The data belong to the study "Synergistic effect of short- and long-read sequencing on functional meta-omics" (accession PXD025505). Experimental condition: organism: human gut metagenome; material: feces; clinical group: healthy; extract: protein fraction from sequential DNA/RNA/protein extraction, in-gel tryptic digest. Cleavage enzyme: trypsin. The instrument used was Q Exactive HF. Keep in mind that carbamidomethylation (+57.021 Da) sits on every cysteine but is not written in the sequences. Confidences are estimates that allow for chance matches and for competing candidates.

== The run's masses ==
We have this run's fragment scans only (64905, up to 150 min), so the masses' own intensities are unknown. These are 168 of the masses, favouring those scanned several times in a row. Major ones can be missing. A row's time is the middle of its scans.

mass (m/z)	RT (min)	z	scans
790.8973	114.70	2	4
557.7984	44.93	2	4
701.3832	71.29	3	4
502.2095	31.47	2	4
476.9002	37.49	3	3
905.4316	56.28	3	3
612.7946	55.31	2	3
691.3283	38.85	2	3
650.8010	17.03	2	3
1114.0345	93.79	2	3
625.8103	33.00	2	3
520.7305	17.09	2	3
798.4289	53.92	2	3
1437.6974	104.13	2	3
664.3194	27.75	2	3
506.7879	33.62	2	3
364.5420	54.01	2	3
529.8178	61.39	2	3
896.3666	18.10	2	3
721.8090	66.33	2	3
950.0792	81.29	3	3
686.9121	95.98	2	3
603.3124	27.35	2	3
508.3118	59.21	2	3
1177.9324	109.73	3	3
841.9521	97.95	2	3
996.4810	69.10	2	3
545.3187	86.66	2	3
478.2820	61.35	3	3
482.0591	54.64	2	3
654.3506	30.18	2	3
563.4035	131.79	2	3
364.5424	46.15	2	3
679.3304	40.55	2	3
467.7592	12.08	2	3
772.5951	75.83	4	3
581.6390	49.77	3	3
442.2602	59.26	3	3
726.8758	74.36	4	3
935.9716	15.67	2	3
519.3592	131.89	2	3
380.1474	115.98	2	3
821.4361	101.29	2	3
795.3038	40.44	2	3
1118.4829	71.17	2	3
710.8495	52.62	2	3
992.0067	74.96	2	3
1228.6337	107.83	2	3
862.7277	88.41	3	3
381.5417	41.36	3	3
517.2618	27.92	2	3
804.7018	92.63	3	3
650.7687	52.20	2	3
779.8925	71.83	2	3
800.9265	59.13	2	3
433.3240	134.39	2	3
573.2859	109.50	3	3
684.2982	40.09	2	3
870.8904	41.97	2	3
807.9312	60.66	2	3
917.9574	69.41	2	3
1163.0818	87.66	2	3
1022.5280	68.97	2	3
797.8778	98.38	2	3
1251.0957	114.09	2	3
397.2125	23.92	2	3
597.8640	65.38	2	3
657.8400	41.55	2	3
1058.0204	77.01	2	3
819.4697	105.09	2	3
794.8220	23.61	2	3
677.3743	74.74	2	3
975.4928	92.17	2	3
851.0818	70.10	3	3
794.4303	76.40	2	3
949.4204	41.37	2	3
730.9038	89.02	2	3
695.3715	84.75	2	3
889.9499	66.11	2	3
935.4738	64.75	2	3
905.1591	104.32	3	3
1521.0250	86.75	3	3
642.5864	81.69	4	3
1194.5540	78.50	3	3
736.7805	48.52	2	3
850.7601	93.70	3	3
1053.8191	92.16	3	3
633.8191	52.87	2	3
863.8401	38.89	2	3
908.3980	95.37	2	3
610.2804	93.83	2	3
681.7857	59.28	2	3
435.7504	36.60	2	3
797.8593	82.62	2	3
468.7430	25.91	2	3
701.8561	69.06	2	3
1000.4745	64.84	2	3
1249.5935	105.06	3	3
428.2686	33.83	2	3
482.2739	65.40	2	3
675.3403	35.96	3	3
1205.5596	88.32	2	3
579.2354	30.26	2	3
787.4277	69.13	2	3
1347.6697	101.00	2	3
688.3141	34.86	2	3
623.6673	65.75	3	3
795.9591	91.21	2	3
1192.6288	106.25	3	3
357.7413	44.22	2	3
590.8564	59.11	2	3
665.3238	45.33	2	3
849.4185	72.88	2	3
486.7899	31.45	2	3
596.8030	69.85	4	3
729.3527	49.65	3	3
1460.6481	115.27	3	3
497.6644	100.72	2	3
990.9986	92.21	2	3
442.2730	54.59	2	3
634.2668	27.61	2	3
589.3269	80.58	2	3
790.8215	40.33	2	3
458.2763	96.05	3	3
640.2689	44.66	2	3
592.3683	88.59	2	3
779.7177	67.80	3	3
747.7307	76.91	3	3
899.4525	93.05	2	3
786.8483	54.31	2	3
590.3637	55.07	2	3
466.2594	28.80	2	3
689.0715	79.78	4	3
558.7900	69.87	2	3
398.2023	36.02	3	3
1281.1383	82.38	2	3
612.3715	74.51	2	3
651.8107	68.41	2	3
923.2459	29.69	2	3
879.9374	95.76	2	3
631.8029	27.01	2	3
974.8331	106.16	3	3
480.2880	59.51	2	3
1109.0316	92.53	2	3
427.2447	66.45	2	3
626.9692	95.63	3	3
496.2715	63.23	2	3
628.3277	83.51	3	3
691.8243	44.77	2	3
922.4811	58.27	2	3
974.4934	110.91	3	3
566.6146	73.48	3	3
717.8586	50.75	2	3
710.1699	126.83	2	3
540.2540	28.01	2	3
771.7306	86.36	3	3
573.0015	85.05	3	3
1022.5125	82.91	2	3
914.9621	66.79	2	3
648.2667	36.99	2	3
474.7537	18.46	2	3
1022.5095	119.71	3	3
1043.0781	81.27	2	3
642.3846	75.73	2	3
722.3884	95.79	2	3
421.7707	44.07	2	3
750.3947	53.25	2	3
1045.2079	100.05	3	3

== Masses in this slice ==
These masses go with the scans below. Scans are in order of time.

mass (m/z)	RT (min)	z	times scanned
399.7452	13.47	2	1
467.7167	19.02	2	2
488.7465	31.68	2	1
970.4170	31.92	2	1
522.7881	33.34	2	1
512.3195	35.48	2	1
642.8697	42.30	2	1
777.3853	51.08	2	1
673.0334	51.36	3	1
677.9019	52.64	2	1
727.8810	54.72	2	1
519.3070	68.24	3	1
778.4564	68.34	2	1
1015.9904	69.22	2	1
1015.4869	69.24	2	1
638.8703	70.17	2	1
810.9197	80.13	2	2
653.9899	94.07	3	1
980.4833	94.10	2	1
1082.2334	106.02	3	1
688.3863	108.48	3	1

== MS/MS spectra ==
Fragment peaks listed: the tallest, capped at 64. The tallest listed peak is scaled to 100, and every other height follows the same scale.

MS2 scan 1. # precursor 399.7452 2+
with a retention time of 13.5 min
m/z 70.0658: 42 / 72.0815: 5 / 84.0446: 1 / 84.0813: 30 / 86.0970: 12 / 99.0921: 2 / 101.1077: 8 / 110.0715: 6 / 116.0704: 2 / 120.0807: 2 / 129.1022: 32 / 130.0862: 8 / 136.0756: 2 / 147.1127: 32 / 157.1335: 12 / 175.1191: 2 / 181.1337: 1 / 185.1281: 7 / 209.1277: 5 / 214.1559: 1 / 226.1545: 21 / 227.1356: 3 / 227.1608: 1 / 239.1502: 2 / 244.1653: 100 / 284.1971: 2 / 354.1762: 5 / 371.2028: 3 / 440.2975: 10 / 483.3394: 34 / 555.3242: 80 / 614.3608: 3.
Possible peptides:
1) AIVRDPK (high)
Fragment annotation: imm(P) 70.0658 | imm(V) 72.0815 | imm(K-NH3) 84.0813 | imm(L/I) 86.0970 | imm(K) 101.1077 | y1-H2O 129.1022 | y1-NH3 130.0862 | y1 147.1127 | a2 157.1335 | b2 185.1281 | y2-H2O 226.1545 | y2-NH3 227.1356 | y2 244.1653 | b3 284.1971 | int. VRD 371.2028 | b4 440.2975 | b5 555.3242 | y5 614.3608

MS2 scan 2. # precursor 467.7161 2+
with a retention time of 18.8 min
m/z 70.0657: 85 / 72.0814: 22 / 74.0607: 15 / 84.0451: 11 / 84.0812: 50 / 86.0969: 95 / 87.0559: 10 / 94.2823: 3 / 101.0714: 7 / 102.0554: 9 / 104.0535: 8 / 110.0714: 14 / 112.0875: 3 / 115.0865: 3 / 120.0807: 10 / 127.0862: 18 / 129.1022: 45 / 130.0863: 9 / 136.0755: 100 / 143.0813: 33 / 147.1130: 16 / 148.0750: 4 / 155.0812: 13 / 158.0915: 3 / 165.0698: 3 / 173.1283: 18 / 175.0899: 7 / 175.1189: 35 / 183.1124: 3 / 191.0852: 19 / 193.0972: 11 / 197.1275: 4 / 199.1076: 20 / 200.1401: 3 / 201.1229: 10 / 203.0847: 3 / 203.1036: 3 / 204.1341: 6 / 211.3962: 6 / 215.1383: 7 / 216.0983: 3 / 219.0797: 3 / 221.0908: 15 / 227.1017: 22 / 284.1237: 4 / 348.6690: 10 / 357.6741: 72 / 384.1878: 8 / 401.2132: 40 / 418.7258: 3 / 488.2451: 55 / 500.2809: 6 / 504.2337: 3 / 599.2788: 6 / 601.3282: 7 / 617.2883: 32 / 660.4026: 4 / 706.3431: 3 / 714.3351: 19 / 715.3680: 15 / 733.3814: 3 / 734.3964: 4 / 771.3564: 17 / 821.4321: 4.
Possible peptides:
1) YGPESPER (very high)
Fragment annotation: imm(P) 70.0657 | imm(E-H2O) 84.0451 | imm(E) 102.0554 | imm(R-NH3) 112.0875 | int. GP-CO 127.0862 | imm(Y) 136.0755 | int. GP 155.0812 | y1-NH3 158.0915 | y1 175.1189 | a2 193.0972 | int. PE-CO 199.1076 | b2-H2O 203.0847 | b2 221.0908 | int. PE 227.1017 | int. GPE 284.1237 | y6-H2O^2+ 348.6690 | y6^2+ 357.6741 | y3-NH3 384.1878 | y3 401.2132 | y4 488.2451 | y5-H2O 599.2788 | y5 617.2883 | y6 714.3351 | y7 771.3564

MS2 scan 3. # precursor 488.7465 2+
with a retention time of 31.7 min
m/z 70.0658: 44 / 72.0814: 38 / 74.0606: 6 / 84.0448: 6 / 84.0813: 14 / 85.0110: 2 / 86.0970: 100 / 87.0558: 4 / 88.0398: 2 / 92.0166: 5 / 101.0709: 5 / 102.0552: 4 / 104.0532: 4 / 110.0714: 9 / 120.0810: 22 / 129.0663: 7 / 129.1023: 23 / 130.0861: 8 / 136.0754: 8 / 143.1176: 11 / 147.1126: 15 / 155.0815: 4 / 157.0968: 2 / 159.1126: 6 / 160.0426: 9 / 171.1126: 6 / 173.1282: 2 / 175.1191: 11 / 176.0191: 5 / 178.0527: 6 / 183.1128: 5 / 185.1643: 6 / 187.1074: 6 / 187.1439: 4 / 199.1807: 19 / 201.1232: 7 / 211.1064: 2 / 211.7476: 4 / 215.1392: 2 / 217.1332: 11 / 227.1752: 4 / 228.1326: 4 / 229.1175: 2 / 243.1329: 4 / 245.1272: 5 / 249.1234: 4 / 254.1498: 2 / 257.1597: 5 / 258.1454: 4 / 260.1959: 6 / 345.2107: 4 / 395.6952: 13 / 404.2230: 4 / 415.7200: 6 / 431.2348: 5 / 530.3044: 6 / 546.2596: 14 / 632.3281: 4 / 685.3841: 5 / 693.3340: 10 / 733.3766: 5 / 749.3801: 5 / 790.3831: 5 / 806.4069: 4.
Possible peptides:
1) VSPFDANAR (very high)
Fragment annotation: imm(P) 70.0658 | imm(V) 72.0814 | imm(N) 87.0558 | imm(D) 88.0398 | imm(F) 120.0810 | a2 159.1126 | y1 175.1191 | b2 187.1074 | y7^2+ 395.6952 | b4 431.2348 | b5 546.2596 | y6 693.3340 | y7 790.3831

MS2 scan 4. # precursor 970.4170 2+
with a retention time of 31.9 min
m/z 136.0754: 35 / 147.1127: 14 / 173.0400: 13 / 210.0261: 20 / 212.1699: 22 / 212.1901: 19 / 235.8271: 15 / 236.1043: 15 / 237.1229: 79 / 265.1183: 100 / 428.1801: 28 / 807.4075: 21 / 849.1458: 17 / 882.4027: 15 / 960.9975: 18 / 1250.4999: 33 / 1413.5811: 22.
Possible peptides:
1) TYYVYNNCSHQEAYK (high)
Fragment annotation: imm(Y) 136.0754 | y1 147.1127 | a2 237.1229 | b2 265.1183 | b3 428.1801 | y10 1250.4999 | y11 1413.5811

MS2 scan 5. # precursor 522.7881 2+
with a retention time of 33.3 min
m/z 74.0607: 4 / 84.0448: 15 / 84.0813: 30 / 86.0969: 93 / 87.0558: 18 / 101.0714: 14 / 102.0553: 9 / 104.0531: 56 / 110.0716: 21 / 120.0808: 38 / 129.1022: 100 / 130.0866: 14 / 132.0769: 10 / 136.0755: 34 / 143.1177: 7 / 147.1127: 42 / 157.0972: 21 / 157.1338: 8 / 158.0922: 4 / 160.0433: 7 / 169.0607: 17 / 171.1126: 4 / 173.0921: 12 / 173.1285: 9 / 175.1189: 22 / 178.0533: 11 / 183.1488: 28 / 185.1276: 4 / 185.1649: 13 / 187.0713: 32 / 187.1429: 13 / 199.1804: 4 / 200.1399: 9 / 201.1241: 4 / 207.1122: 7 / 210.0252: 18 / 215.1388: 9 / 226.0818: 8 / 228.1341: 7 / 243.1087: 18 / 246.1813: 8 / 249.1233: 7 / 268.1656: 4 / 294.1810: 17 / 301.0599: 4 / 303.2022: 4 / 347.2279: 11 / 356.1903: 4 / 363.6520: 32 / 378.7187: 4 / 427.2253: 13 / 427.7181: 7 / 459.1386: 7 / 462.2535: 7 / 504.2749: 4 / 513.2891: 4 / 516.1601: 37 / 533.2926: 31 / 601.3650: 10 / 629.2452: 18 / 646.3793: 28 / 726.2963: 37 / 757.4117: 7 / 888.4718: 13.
Possible peptides:
1) GVNQLADTVK (very high)
Fragment annotation: imm(T) 74.0607 | imm(Q-NH3) 84.0448 | imm(K-NH3) 84.0813 | imm(L/I) 86.0969 | imm(N) 87.0558 | imm(Q) 101.0714 | a2 129.1022 | y1-NH3 130.0866 | y1 147.1127 | b2 157.0972 | y2 246.1813 | y3 347.2279 | int. NQL 356.1903 | y7-H2O^2+ 378.7187 | y4 462.2535 | y5 533.2926 | y6 646.3793 | y7-NH3 757.4117 | y8 888.4718

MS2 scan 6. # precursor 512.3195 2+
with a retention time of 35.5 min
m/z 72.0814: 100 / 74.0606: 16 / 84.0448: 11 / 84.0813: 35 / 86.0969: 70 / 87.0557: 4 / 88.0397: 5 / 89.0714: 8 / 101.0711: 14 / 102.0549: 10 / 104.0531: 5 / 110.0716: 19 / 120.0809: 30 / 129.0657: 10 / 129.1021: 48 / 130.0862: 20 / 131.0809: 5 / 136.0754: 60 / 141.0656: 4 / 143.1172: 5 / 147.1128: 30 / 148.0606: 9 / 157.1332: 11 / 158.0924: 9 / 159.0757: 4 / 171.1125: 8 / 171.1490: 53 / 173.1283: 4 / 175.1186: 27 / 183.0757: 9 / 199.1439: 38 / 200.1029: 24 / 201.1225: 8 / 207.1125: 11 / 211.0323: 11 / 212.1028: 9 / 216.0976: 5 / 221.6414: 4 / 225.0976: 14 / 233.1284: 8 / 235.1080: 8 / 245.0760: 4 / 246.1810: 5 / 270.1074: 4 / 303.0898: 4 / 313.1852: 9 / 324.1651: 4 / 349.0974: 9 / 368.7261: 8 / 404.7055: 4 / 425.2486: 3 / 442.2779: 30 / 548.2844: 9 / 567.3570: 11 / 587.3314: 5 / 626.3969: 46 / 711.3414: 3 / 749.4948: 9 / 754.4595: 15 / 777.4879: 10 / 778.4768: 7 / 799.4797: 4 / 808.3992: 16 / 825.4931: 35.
Possible peptides:
1) VVAQIAPAVR (very high)
Fragment annotation: imm(V) 72.0814 | imm(Q-NH3) 84.0448 | imm(L/I) 86.0969 | imm(Q) 101.0711 | int. VA-CO 143.1172 | y1-NH3 158.0924 | int. VA 171.1125 | a2 171.1490 | y1 175.1186 | b2 199.1439 | int. AQ 200.1029 | int. AQI 313.1852 | y4-NH3 425.2486 | y4 442.2779 | y6 626.3969 | y7 754.4595 | y8 825.4931

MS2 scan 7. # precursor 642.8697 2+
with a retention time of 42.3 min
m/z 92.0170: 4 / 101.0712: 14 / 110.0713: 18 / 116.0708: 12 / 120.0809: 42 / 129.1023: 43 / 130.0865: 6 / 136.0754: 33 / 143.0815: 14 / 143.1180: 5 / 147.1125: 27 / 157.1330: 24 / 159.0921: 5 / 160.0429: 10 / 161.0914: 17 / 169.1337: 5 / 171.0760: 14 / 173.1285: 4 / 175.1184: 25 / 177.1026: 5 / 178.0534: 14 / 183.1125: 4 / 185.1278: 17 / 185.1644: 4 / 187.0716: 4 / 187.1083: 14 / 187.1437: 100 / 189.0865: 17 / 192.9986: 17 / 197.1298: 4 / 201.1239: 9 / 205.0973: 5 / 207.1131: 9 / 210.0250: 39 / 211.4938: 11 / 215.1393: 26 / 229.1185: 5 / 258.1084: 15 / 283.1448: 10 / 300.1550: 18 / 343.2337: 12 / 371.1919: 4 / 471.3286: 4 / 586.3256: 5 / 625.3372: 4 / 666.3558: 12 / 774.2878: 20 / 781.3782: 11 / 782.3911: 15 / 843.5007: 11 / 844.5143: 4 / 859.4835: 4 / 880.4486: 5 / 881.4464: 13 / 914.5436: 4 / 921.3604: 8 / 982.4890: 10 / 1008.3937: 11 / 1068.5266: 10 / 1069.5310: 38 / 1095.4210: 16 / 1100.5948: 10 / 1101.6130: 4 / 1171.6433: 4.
Possible peptides:
1) IADAASWVKPVK (very high)
Fragment annotation: y1-H2O 129.1023 | y1-NH3 130.0865 | y1 147.1125 | a2 157.1330 | imm(W) 159.0921 | b2 185.1278 | b3 300.1550 | y3 343.2337 | b4 371.1919 | y4 471.3286 | y11^2+ 586.3256 | y7 843.5007 | y8 914.5436 | y11 1171.6433

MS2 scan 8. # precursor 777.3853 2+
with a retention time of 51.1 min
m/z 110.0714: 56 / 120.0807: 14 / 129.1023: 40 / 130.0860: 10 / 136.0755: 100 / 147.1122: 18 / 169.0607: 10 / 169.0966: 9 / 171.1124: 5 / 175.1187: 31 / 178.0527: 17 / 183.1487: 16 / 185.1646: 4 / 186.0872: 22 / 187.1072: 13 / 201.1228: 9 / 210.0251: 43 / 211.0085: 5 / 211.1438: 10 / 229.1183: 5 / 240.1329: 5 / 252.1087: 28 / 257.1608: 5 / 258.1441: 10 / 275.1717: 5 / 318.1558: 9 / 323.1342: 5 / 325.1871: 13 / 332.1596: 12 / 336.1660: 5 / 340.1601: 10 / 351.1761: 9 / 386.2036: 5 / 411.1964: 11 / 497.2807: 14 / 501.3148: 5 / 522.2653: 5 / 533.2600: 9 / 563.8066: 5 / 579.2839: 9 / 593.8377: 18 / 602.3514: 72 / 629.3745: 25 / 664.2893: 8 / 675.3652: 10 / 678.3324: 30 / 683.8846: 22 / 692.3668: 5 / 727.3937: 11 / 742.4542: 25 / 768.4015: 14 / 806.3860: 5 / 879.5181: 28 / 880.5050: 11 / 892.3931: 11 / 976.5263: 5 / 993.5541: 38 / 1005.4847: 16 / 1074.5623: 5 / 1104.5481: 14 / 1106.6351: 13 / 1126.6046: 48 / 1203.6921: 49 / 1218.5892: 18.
Possible peptides:
1) TPHNVIDIMEEQK (very high)
Fragment annotation: imm(H) 110.0714 | y1-H2O 129.1023 | y1-NH3 130.0860 | y1 147.1122 | a2 171.1124 | y2-H2O 257.1608 | y2-NH3 258.1441 | y2 275.1717 | b3-H2O 318.1558 | b3 336.1660 | int. HNV 351.1761 | y3-H2O 386.2036 | y4 533.2600 | y5 664.2893 | y11^2+ 678.3324 | y7 892.3931 | y8 1005.4847 | y9 1104.5481 | y10 1218.5892

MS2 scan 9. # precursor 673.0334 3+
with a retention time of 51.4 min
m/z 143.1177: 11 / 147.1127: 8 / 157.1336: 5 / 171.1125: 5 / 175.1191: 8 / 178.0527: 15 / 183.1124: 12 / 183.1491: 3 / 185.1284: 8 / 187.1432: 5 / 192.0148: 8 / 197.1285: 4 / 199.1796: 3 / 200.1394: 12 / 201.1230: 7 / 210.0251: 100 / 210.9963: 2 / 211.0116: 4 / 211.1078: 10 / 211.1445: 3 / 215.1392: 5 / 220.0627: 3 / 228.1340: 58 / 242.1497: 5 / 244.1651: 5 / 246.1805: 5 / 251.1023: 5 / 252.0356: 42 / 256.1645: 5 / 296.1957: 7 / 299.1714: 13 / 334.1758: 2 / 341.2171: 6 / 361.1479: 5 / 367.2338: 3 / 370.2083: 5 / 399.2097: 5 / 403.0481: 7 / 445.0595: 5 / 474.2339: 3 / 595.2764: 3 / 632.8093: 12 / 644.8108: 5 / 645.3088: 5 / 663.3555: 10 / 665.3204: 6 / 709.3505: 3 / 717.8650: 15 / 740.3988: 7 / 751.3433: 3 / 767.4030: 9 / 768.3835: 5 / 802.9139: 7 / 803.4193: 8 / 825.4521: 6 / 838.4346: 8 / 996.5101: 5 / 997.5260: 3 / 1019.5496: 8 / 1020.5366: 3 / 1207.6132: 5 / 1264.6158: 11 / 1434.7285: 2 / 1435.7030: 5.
Possible peptides:
1) LNIAAVGIGGMGHTNINHVK picked at isotope +1 (very high)
Fragment annotation: y1 147.1127 | a2 200.1394 | b2-NH3 211.1078 | b2 228.1340 | int. AAV 242.1497 | y2 246.1805 | int. IAA 256.1645 | int. NIA 299.1714 | b3 341.2171 | int. NIAA 370.2083 | y12^2+ 632.8093 | y14-NH3^2+ 709.3505 | y14^2+ 717.8650 | y15^2+ 767.4030 | y16^2+ 802.9139 | y16^2+ 13C 803.4193 | y7 825.4521 | y17^2+ 838.4346 | y9 1019.5496 | y11 1207.6132 | y12 1264.6158 | y14 1434.7285

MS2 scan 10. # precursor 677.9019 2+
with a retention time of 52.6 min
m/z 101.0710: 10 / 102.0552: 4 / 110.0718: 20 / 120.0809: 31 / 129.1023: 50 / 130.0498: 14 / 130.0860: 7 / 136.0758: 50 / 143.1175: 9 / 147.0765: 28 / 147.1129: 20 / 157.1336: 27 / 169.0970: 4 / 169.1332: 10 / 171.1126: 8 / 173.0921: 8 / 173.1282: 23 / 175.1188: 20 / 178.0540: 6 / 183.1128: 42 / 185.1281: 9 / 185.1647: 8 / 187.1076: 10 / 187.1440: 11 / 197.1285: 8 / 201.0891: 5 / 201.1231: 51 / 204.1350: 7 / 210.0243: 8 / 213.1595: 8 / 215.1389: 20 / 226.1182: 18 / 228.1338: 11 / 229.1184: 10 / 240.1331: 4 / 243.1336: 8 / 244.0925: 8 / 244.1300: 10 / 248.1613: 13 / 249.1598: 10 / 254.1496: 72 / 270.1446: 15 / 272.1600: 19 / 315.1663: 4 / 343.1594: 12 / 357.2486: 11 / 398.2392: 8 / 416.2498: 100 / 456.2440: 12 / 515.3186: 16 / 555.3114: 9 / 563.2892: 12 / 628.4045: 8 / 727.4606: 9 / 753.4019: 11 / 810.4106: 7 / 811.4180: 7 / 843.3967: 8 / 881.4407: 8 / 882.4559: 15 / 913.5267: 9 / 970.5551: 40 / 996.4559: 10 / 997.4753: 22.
Possible peptides:
1) VTAIGGEVIVPATK (very high)
Fragment annotation: imm(E) 102.0552 | y1-H2O 129.1023 | y1-NH3 130.0860 | int. IG-CO 143.1175 | y1 147.1129 | int. AI-CO 157.1336 | int. PA 169.0970 | int. VP-CO 169.1332 | int. IG 171.1126 | int. TA 173.0921 | a2 173.1282 | b2-H2O 183.1128 | int. AI 185.1281 | int. VI-CO 185.1647 | int. VP 197.1285 | b2 201.1231 | int. VI 213.1595 | int. IGG 228.1338 | int. EV 229.1184 | int. GGE 244.0925 | y2 248.1613 | b3-H2O 254.1496 | int. PAT 270.1446 | b3 272.1600 | int. GGEV 343.1594 | y4-H2O 398.2392 | y4 416.2498 | y5 515.3186 | y6 628.4045 | y9 913.5267 | y10 970.5551

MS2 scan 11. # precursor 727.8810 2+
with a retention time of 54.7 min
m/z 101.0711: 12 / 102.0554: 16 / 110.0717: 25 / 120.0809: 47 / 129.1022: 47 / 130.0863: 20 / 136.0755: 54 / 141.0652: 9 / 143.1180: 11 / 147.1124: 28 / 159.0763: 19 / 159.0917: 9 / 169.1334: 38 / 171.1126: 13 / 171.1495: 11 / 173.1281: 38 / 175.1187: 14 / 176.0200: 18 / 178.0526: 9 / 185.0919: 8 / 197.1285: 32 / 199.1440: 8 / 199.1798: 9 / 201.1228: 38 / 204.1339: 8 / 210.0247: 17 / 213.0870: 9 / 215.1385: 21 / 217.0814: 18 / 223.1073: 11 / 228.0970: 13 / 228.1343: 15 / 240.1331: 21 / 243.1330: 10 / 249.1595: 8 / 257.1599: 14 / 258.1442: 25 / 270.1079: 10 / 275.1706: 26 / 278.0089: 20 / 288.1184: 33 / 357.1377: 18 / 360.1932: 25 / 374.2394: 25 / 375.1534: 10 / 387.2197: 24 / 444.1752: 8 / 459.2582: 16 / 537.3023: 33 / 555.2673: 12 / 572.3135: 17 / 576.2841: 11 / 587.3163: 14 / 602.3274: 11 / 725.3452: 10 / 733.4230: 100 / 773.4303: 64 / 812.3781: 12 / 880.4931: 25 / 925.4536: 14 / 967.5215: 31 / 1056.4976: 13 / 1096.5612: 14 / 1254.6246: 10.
Possible peptides:
1) LSGTESFPVYVQK (very high)
Fragment annotation: imm(Q) 101.0711 | imm(E) 102.0554 | imm(F) 120.0809 | y1-H2O 129.1022 | y1-NH3 130.0863 | imm(Y) 136.0755 | int. GT-H2O 141.0652 | y1 147.1124 | int. GT 159.0763 | int. PV-CO 169.1334 | a2 173.1281 | int. PV 197.1285 | b2 201.1228 | int. ES 217.0814 | int. VQ 228.1343 | b3-H2O 240.1331 | y2-H2O 257.1599 | b3 258.1442 | int. GTE-H2O 270.1079 | y2 275.1706 | int. GTE 288.1184 | int. PVY 360.1932 | y3 374.2394 | int. PVYV 459.2582 | y4 537.3023 | int. PVYVQ 587.3163 | y6 733.4230 | y7 880.4931 | y8 967.5215 | y9 1096.5612 | y11 1254.6246

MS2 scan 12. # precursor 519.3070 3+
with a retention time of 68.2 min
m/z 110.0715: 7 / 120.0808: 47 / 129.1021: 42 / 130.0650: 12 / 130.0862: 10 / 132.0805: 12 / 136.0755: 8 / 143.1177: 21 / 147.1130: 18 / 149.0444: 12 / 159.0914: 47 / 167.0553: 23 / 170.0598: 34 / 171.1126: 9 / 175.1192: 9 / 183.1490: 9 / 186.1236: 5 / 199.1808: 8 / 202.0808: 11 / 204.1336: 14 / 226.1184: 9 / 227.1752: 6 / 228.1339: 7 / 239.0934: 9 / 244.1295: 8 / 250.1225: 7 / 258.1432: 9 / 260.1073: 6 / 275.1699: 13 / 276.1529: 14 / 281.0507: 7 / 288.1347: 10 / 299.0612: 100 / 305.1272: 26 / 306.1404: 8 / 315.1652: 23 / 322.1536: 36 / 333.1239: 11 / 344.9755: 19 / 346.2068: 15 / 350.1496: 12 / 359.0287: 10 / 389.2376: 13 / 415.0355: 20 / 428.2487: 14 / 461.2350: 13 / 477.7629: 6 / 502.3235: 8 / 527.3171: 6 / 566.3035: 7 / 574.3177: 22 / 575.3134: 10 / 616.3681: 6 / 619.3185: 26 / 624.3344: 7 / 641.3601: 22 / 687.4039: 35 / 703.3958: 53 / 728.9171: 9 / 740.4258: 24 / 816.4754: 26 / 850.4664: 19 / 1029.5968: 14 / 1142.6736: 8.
Possible peptides:
1) VADKLNVISNLLEK (very high)
Fragment annotation: y1-H2O 129.1021 | y1-NH3 130.0862 | a2 143.1177 | y1 147.1130 | b2 171.1126 | a3 258.1432 | y2 276.1529 | int. ADK 315.1652 | y3 389.2376 | int. ADKL 428.2487 | y4 502.3235 | b5 527.3171 | y5 616.3681 | b6-NH3 624.3344 | b6 641.3601 | y6 703.3958 | y13^2+ 728.9171 | b7 740.4258 | y7 816.4754 | y9 1029.5968 | y10 1142.6736

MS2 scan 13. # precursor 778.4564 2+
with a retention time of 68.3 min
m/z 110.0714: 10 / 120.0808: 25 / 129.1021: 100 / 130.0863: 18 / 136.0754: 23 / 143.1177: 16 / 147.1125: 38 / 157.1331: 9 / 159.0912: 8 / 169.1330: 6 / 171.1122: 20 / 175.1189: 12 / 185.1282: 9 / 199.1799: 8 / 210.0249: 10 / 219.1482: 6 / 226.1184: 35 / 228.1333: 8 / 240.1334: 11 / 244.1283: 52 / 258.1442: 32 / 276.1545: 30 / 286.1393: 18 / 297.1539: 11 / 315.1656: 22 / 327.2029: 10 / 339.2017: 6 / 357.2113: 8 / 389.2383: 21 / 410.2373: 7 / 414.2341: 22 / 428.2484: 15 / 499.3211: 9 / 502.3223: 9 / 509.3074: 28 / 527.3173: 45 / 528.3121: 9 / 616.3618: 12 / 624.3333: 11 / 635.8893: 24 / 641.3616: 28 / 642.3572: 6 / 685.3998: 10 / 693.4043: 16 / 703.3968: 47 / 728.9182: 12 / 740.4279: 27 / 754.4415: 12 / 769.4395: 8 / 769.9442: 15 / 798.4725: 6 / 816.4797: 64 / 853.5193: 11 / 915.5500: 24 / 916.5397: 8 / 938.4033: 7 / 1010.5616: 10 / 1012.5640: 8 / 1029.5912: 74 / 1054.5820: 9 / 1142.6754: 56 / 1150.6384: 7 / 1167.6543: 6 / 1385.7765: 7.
The same neutral mass as scan 12, at another charge and at about the same time. Shared peaks include scan 12's y3, y4, y5, y6, y7, y9, y10 and y13^2+.
Possible peptides:
1) VADKLNVISNLLEK (very high)
Fragment annotation: y1-H2O 129.1021 | y1-NH3 130.0863 | a2 143.1177 | y1 147.1125 | b2 171.1122 | int. LN 228.1333 | int. DK 244.1283 | a3 258.1442 | y2 276.1545 | b3 286.1393 | int. ADK 315.1656 | int. LNV 327.2029 | int. DKL 357.2113 | y3 389.2383 | b4 414.2341 | int. ADKL 428.2484 | a5 499.3211 | y4 502.3223 | b5-H2O 509.3074 | b5 527.3173 | y5 616.3618 | b6-NH3 624.3333 | y11^2+ 635.8893 | b6 641.3616 | y12^2+ 693.4043 | y6 703.3968 | y13^2+ 728.9182 | b7 740.4279 | parent-NH3^2+ 769.9442 | y7-H2O 798.4725 | y7 816.4797 | b8 853.5193 | y8 915.5500 | y9-NH3 1012.5640 | y9 1029.5912 | b10 1054.5820 | y10 1142.6754 | b11-NH3 1150.6384

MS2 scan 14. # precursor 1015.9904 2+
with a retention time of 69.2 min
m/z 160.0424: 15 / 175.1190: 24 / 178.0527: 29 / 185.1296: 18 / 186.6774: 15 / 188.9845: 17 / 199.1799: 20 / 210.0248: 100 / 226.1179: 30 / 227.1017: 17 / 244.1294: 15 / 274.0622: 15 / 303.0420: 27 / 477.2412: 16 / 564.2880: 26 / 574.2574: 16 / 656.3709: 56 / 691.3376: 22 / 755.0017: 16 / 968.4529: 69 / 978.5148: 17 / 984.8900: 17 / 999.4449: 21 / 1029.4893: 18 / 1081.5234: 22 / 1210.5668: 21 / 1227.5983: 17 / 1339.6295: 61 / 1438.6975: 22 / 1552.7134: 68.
Possible peptides:
1) YADKNVEEISAM(ox)VGFANR picked at isotope +1 (high)
Fragment annotation: y1 175.1190 | y5 564.2880 | b5-H2O 574.2574 | b6 691.3376 | y9 968.4529 | y11 1210.5668 | y12 1339.6295 | y13 1438.6975 | y14 1552.7134

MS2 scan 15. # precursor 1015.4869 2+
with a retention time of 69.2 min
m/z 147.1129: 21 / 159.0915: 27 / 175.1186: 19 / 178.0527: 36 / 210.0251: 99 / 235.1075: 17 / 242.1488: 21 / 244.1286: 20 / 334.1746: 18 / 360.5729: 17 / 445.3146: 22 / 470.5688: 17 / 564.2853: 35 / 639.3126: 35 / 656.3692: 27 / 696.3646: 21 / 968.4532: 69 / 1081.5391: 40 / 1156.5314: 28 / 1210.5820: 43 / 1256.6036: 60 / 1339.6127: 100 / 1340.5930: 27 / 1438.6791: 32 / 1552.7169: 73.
Possible peptides:
1) YADKNVEEISAM(ox)VGFANR (very high)
Fragment annotation: y1 175.1186 | b2 235.1075 | int. DK 244.1286 | y5 564.2853 | y9 968.4532 | y10 1081.5391 | y11 1210.5820 | y12 1339.6127 | y13 1438.6791 | y14 1552.7169

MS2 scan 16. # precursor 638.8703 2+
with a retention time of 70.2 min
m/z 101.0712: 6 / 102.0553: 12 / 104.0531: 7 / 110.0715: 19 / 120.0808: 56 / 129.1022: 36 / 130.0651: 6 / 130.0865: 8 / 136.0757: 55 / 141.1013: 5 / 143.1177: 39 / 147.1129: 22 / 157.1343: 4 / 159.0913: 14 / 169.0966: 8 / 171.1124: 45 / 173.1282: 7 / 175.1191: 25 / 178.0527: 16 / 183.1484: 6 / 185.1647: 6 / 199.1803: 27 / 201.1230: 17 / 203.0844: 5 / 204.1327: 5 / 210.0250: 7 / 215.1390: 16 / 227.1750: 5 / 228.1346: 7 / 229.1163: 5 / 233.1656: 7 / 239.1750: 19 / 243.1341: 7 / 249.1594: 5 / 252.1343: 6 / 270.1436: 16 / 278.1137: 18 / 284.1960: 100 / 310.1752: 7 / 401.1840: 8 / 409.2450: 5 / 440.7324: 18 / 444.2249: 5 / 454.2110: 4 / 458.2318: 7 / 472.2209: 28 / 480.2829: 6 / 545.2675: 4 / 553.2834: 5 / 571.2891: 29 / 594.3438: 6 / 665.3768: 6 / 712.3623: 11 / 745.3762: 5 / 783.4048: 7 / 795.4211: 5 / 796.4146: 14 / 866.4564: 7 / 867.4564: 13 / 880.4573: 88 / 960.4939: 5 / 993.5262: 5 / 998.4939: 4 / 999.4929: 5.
Possible peptides:
1) GIIIPATMAVYK (very high)
Fragment annotation: imm(M) 104.0531 | y1-H2O 129.1022 | y1-NH3 130.0865 | imm(Y) 136.0757 | int. PA-CO 141.1013 | a2 143.1177 | y1 147.1129 | int. PA 169.0966 | b2 171.1124 | int. II-CO 199.1803 | int. MA 203.0844 | int. II 227.1750 | int. PAT-H2O 252.1343 | int. PAT 270.1436 | b3 284.1960 | y2 310.1752 | int. PATM 401.1840 | y3 409.2450 | y8^2+ 440.7324 | int. PATMA 472.2209 | y4 480.2829 | int. PATMAV 571.2891 | y6 712.3623 | y7 783.4048 | y8 880.4573

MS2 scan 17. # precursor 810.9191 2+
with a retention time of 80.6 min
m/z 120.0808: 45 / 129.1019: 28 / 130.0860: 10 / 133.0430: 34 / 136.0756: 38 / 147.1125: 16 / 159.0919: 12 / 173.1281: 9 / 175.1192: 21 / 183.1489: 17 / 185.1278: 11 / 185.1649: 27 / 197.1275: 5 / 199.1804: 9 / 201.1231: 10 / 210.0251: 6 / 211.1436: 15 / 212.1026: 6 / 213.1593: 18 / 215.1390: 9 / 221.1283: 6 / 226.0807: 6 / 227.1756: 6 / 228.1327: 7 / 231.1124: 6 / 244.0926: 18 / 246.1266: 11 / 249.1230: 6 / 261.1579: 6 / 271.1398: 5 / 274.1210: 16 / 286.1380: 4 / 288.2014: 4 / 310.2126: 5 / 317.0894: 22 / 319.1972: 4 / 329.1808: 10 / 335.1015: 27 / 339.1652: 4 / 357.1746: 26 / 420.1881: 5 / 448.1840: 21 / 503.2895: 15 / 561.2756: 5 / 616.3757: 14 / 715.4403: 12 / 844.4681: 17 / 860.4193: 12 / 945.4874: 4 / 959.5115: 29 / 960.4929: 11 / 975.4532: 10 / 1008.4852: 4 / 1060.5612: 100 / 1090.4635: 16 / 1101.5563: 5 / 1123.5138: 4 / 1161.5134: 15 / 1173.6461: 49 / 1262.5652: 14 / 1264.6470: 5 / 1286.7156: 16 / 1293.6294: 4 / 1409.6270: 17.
Possible peptides:
1) SSCLITDEVINTLR (very high)
Fragment annotation: imm(C(cam)) 133.0430 | y1 175.1192 | y2 288.2014 | b3-H2O 317.0894 | int. INT 329.1808 | b3 335.1015 | a4 420.1881 | b4 448.1840 | y4 503.2895 | b5 561.2756 | y5 616.3757 | y6 715.4403 | y8 959.5115 | y9 1060.5612 | y10 1173.6461 | y11 1286.7156
Probably co-isolated: IVFTADDAVEWAER (2+), giving b2 213.1593 | y7 860.4193 | y8 975.4532 | y10 1161.5134 | y11 1262.5652 | y12 1409.6270

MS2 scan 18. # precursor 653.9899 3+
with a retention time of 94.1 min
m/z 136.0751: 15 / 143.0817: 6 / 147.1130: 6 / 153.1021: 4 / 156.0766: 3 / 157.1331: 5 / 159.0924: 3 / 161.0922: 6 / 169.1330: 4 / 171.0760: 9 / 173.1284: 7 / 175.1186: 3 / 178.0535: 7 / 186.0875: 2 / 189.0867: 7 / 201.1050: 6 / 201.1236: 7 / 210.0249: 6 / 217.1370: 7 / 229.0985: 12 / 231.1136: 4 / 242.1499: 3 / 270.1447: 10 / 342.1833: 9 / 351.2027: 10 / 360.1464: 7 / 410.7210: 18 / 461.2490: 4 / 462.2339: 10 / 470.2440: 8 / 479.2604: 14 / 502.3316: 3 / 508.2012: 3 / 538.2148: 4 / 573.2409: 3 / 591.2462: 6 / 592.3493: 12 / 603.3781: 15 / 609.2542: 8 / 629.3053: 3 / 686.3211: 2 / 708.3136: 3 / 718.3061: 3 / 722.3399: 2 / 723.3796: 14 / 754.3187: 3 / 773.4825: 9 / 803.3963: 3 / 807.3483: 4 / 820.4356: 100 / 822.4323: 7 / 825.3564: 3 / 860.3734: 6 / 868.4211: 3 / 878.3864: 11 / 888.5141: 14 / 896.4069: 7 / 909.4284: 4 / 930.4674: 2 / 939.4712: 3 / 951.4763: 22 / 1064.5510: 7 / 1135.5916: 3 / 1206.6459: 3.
Possible peptides:
1) STVTSDYAAIMPMIQGFK (very high)
Fragment annotation: imm(Y) 136.0751 | int. AA 143.0817 | y1 147.1130 | a2 161.0922 | b2-H2O 171.0760 | int. TV-CO 173.1284 | int. QG 186.0875 | b2 189.0867 | int. MP-CO 201.1050 | int. TV 201.1236 | int. MP 229.0985 | int. IQ 242.1499 | b3-H2O 270.1447 | int. IMP 342.1833 | y3 351.2027 | y7^2+ 410.7210 | y4-H2O 461.2490 | y4-NH3 462.2339 | int. PMIQ 470.2440 | y4 479.2604 | b6-H2O 573.2409 | y5 592.3493 | y6 723.3796 | b7 754.3187 | y7-NH3 803.3963 | b8-H2O 807.3483 | y7 820.4356 | b8 825.3564 | b9-H2O 878.3864 | b9 896.4069 | y8 951.4763 | y9 1064.5510 | y10 1135.5916 | y11 1206.6459

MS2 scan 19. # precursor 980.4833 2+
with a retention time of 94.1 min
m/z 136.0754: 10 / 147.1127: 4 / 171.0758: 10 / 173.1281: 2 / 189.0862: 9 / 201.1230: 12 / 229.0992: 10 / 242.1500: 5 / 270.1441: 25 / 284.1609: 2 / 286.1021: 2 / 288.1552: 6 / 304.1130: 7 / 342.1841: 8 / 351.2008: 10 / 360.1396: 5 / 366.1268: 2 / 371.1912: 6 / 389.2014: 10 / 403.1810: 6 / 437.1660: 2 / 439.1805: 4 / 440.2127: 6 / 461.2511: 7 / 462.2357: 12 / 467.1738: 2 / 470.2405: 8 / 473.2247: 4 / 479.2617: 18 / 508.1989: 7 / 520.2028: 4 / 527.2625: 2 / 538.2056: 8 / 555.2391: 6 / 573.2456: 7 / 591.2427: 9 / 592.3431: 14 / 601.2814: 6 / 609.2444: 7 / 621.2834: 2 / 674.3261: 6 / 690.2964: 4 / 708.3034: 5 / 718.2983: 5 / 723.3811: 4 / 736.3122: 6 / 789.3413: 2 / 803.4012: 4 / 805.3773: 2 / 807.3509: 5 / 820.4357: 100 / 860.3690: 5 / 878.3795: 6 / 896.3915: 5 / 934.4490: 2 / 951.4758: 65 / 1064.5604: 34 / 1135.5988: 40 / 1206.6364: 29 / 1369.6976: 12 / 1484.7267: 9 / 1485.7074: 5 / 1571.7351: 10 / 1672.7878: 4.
The same neutral mass as scan 18, at another charge and at about the same time. The peaks in common include scan 18's y4, y5, y6, y7, y8, y9, y10 and y11.
Possible peptides:
1) STVTSDYAAIMPMIQGFK (very high)
Fragment annotation: imm(Y) 136.0754 | y1 147.1127 | b2-H2O 171.0758 | int. TV-CO 173.1281 | b2 189.0862 | int. TV 201.1230 | int. MP 229.0992 | int. IQ 242.1500 | b3-H2O 270.1441 | int. TSD-H2O 286.1021 | b3 288.1552 | int. TSD 304.1130 | int. IMP 342.1841 | y3 351.2008 | int. MPM 360.1396 | int. SDY 366.1268 | b4-H2O 371.1912 | b4 389.2014 | int. VTSD 403.1810 | int. SDYA 437.1660 | y4-H2O 461.2511 | y4-NH3 462.2357 | int. TSDY 467.1738 | int. PMIQ 470.2405 | int. IMPM 473.2247 | y4 479.2617 | int. PMIQG 527.2625 | b6-H2O 573.2456 | y5 592.3431 | int. PMIQGF 674.3261 | y6 723.3811 | b7-H2O 736.3122 | y7-NH3 803.4012 | b8-H2O 807.3509 | y7 820.4357 | b9-H2O 878.3795 | b9 896.3915 | y8-NH3 934.4490 | y8 951.4758 | y9 1064.5604 | y10 1135.5988 | y11 1206.6364 | y12 1369.6976 | y13 1484.7267 | y14 1571.7351 | y15 1672.7878

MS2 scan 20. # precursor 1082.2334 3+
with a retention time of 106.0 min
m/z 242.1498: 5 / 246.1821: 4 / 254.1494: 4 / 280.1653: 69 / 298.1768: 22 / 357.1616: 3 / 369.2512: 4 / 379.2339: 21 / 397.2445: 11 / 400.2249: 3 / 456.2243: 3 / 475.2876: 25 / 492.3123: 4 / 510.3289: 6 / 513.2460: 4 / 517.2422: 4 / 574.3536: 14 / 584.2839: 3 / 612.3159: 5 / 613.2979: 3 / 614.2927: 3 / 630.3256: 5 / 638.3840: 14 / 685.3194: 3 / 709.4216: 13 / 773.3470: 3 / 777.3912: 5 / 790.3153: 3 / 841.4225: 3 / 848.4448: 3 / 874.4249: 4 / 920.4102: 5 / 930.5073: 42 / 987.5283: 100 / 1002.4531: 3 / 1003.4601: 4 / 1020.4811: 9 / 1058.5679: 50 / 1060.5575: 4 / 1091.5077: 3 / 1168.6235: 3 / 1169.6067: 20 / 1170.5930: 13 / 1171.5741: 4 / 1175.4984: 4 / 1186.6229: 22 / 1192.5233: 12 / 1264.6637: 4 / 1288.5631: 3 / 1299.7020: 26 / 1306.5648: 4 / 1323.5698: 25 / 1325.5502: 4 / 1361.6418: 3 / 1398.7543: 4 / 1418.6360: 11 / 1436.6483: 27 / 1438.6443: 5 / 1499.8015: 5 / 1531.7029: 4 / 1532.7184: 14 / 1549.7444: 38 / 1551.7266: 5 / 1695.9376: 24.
Possible peptides:
1) VGMTQIFNEDGQ(deam)LIPVTVLQAGPCVVTQVK picked at isotope +2 (low)
2) VGMTQIFNEDGQLIPVTVLQAGPCVVTQVK picked at isotope +3 (low)
The extra dalton could be deamidation or an isotope peak.
Fragment annotation, taking the likeliest candidate: int. QI 242.1498 | y2 246.1821 | int. PVT-H2O 280.1653 | int. PVT 298.1768 | int. PVTV 397.2445 | int. PCVV 456.2243 | y4 475.2876 | int. PVTVL 510.3289 | b5 517.2422 | y5 574.3536 | b6-H2O 612.3159 | b6-NH3 613.2979 | b6 630.3256 | int. PVTVLQ 638.3840 | b7 777.3912 | b8-NH3 874.4249 | y8 930.5073 | y9 987.5283 | b9-H2O 1002.4531 | b9-NH3 1003.4601 | b9 1020.4811 | y10 1058.5679 | y11-H2O 1168.6235 | y11-NH3 1169.6067 | b11-NH3 1175.4984 | y11 1186.6229 | b11 1192.5233 | y12 1299.7020 | y13 1398.7543 | y14 1499.8015 | y16 1695.9376

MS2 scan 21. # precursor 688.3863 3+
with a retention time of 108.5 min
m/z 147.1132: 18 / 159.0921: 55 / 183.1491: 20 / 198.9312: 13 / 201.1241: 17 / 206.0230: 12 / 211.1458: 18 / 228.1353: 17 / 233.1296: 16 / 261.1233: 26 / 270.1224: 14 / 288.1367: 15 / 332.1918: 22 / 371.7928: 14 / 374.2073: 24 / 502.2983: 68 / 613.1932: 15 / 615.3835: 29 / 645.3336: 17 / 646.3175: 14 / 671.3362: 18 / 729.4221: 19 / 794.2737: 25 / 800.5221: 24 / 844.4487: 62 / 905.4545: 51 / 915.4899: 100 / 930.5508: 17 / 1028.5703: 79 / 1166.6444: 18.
Possible peptides: not identified

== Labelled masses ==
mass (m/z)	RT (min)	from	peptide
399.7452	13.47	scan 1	AIVRDPK
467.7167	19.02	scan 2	YGPESPER
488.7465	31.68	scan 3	VSPFDANAR
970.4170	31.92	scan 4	TYYVYNNCSHQEAYK
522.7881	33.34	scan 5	GVNQLADTVK
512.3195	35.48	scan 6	VVAQIAPAVR
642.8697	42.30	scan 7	IADAASWVKPVK
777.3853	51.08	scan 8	TPHNVIDIMEEQK
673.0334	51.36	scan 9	LNIAAVGIGGMGHTNINHVK picked at isotope +1
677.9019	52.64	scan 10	VTAIGGEVIVPATK
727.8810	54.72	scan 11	LSGTESFPVYVQK
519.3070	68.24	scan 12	VADKLNVISNLLEK
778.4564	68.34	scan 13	VADKLNVISNLLEK
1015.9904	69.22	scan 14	YADKNVEEISAM(ox)VGFANR picked at isotope +1
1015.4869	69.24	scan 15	YADKNVEEISAM(ox)VGFANR
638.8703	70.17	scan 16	GIIIPATMAVYK
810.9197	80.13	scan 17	SSCLITDEVINTLR
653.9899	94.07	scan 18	STVTSDYAAIMPMIQGFK
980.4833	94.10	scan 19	STVTSDYAAIMPMIQGFK
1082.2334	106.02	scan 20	VGMTQIFNEDGQ(deam)LIPVTVLQAGPCVVTQVK picked at isotope +2 (uncertain)
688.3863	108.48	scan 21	unknown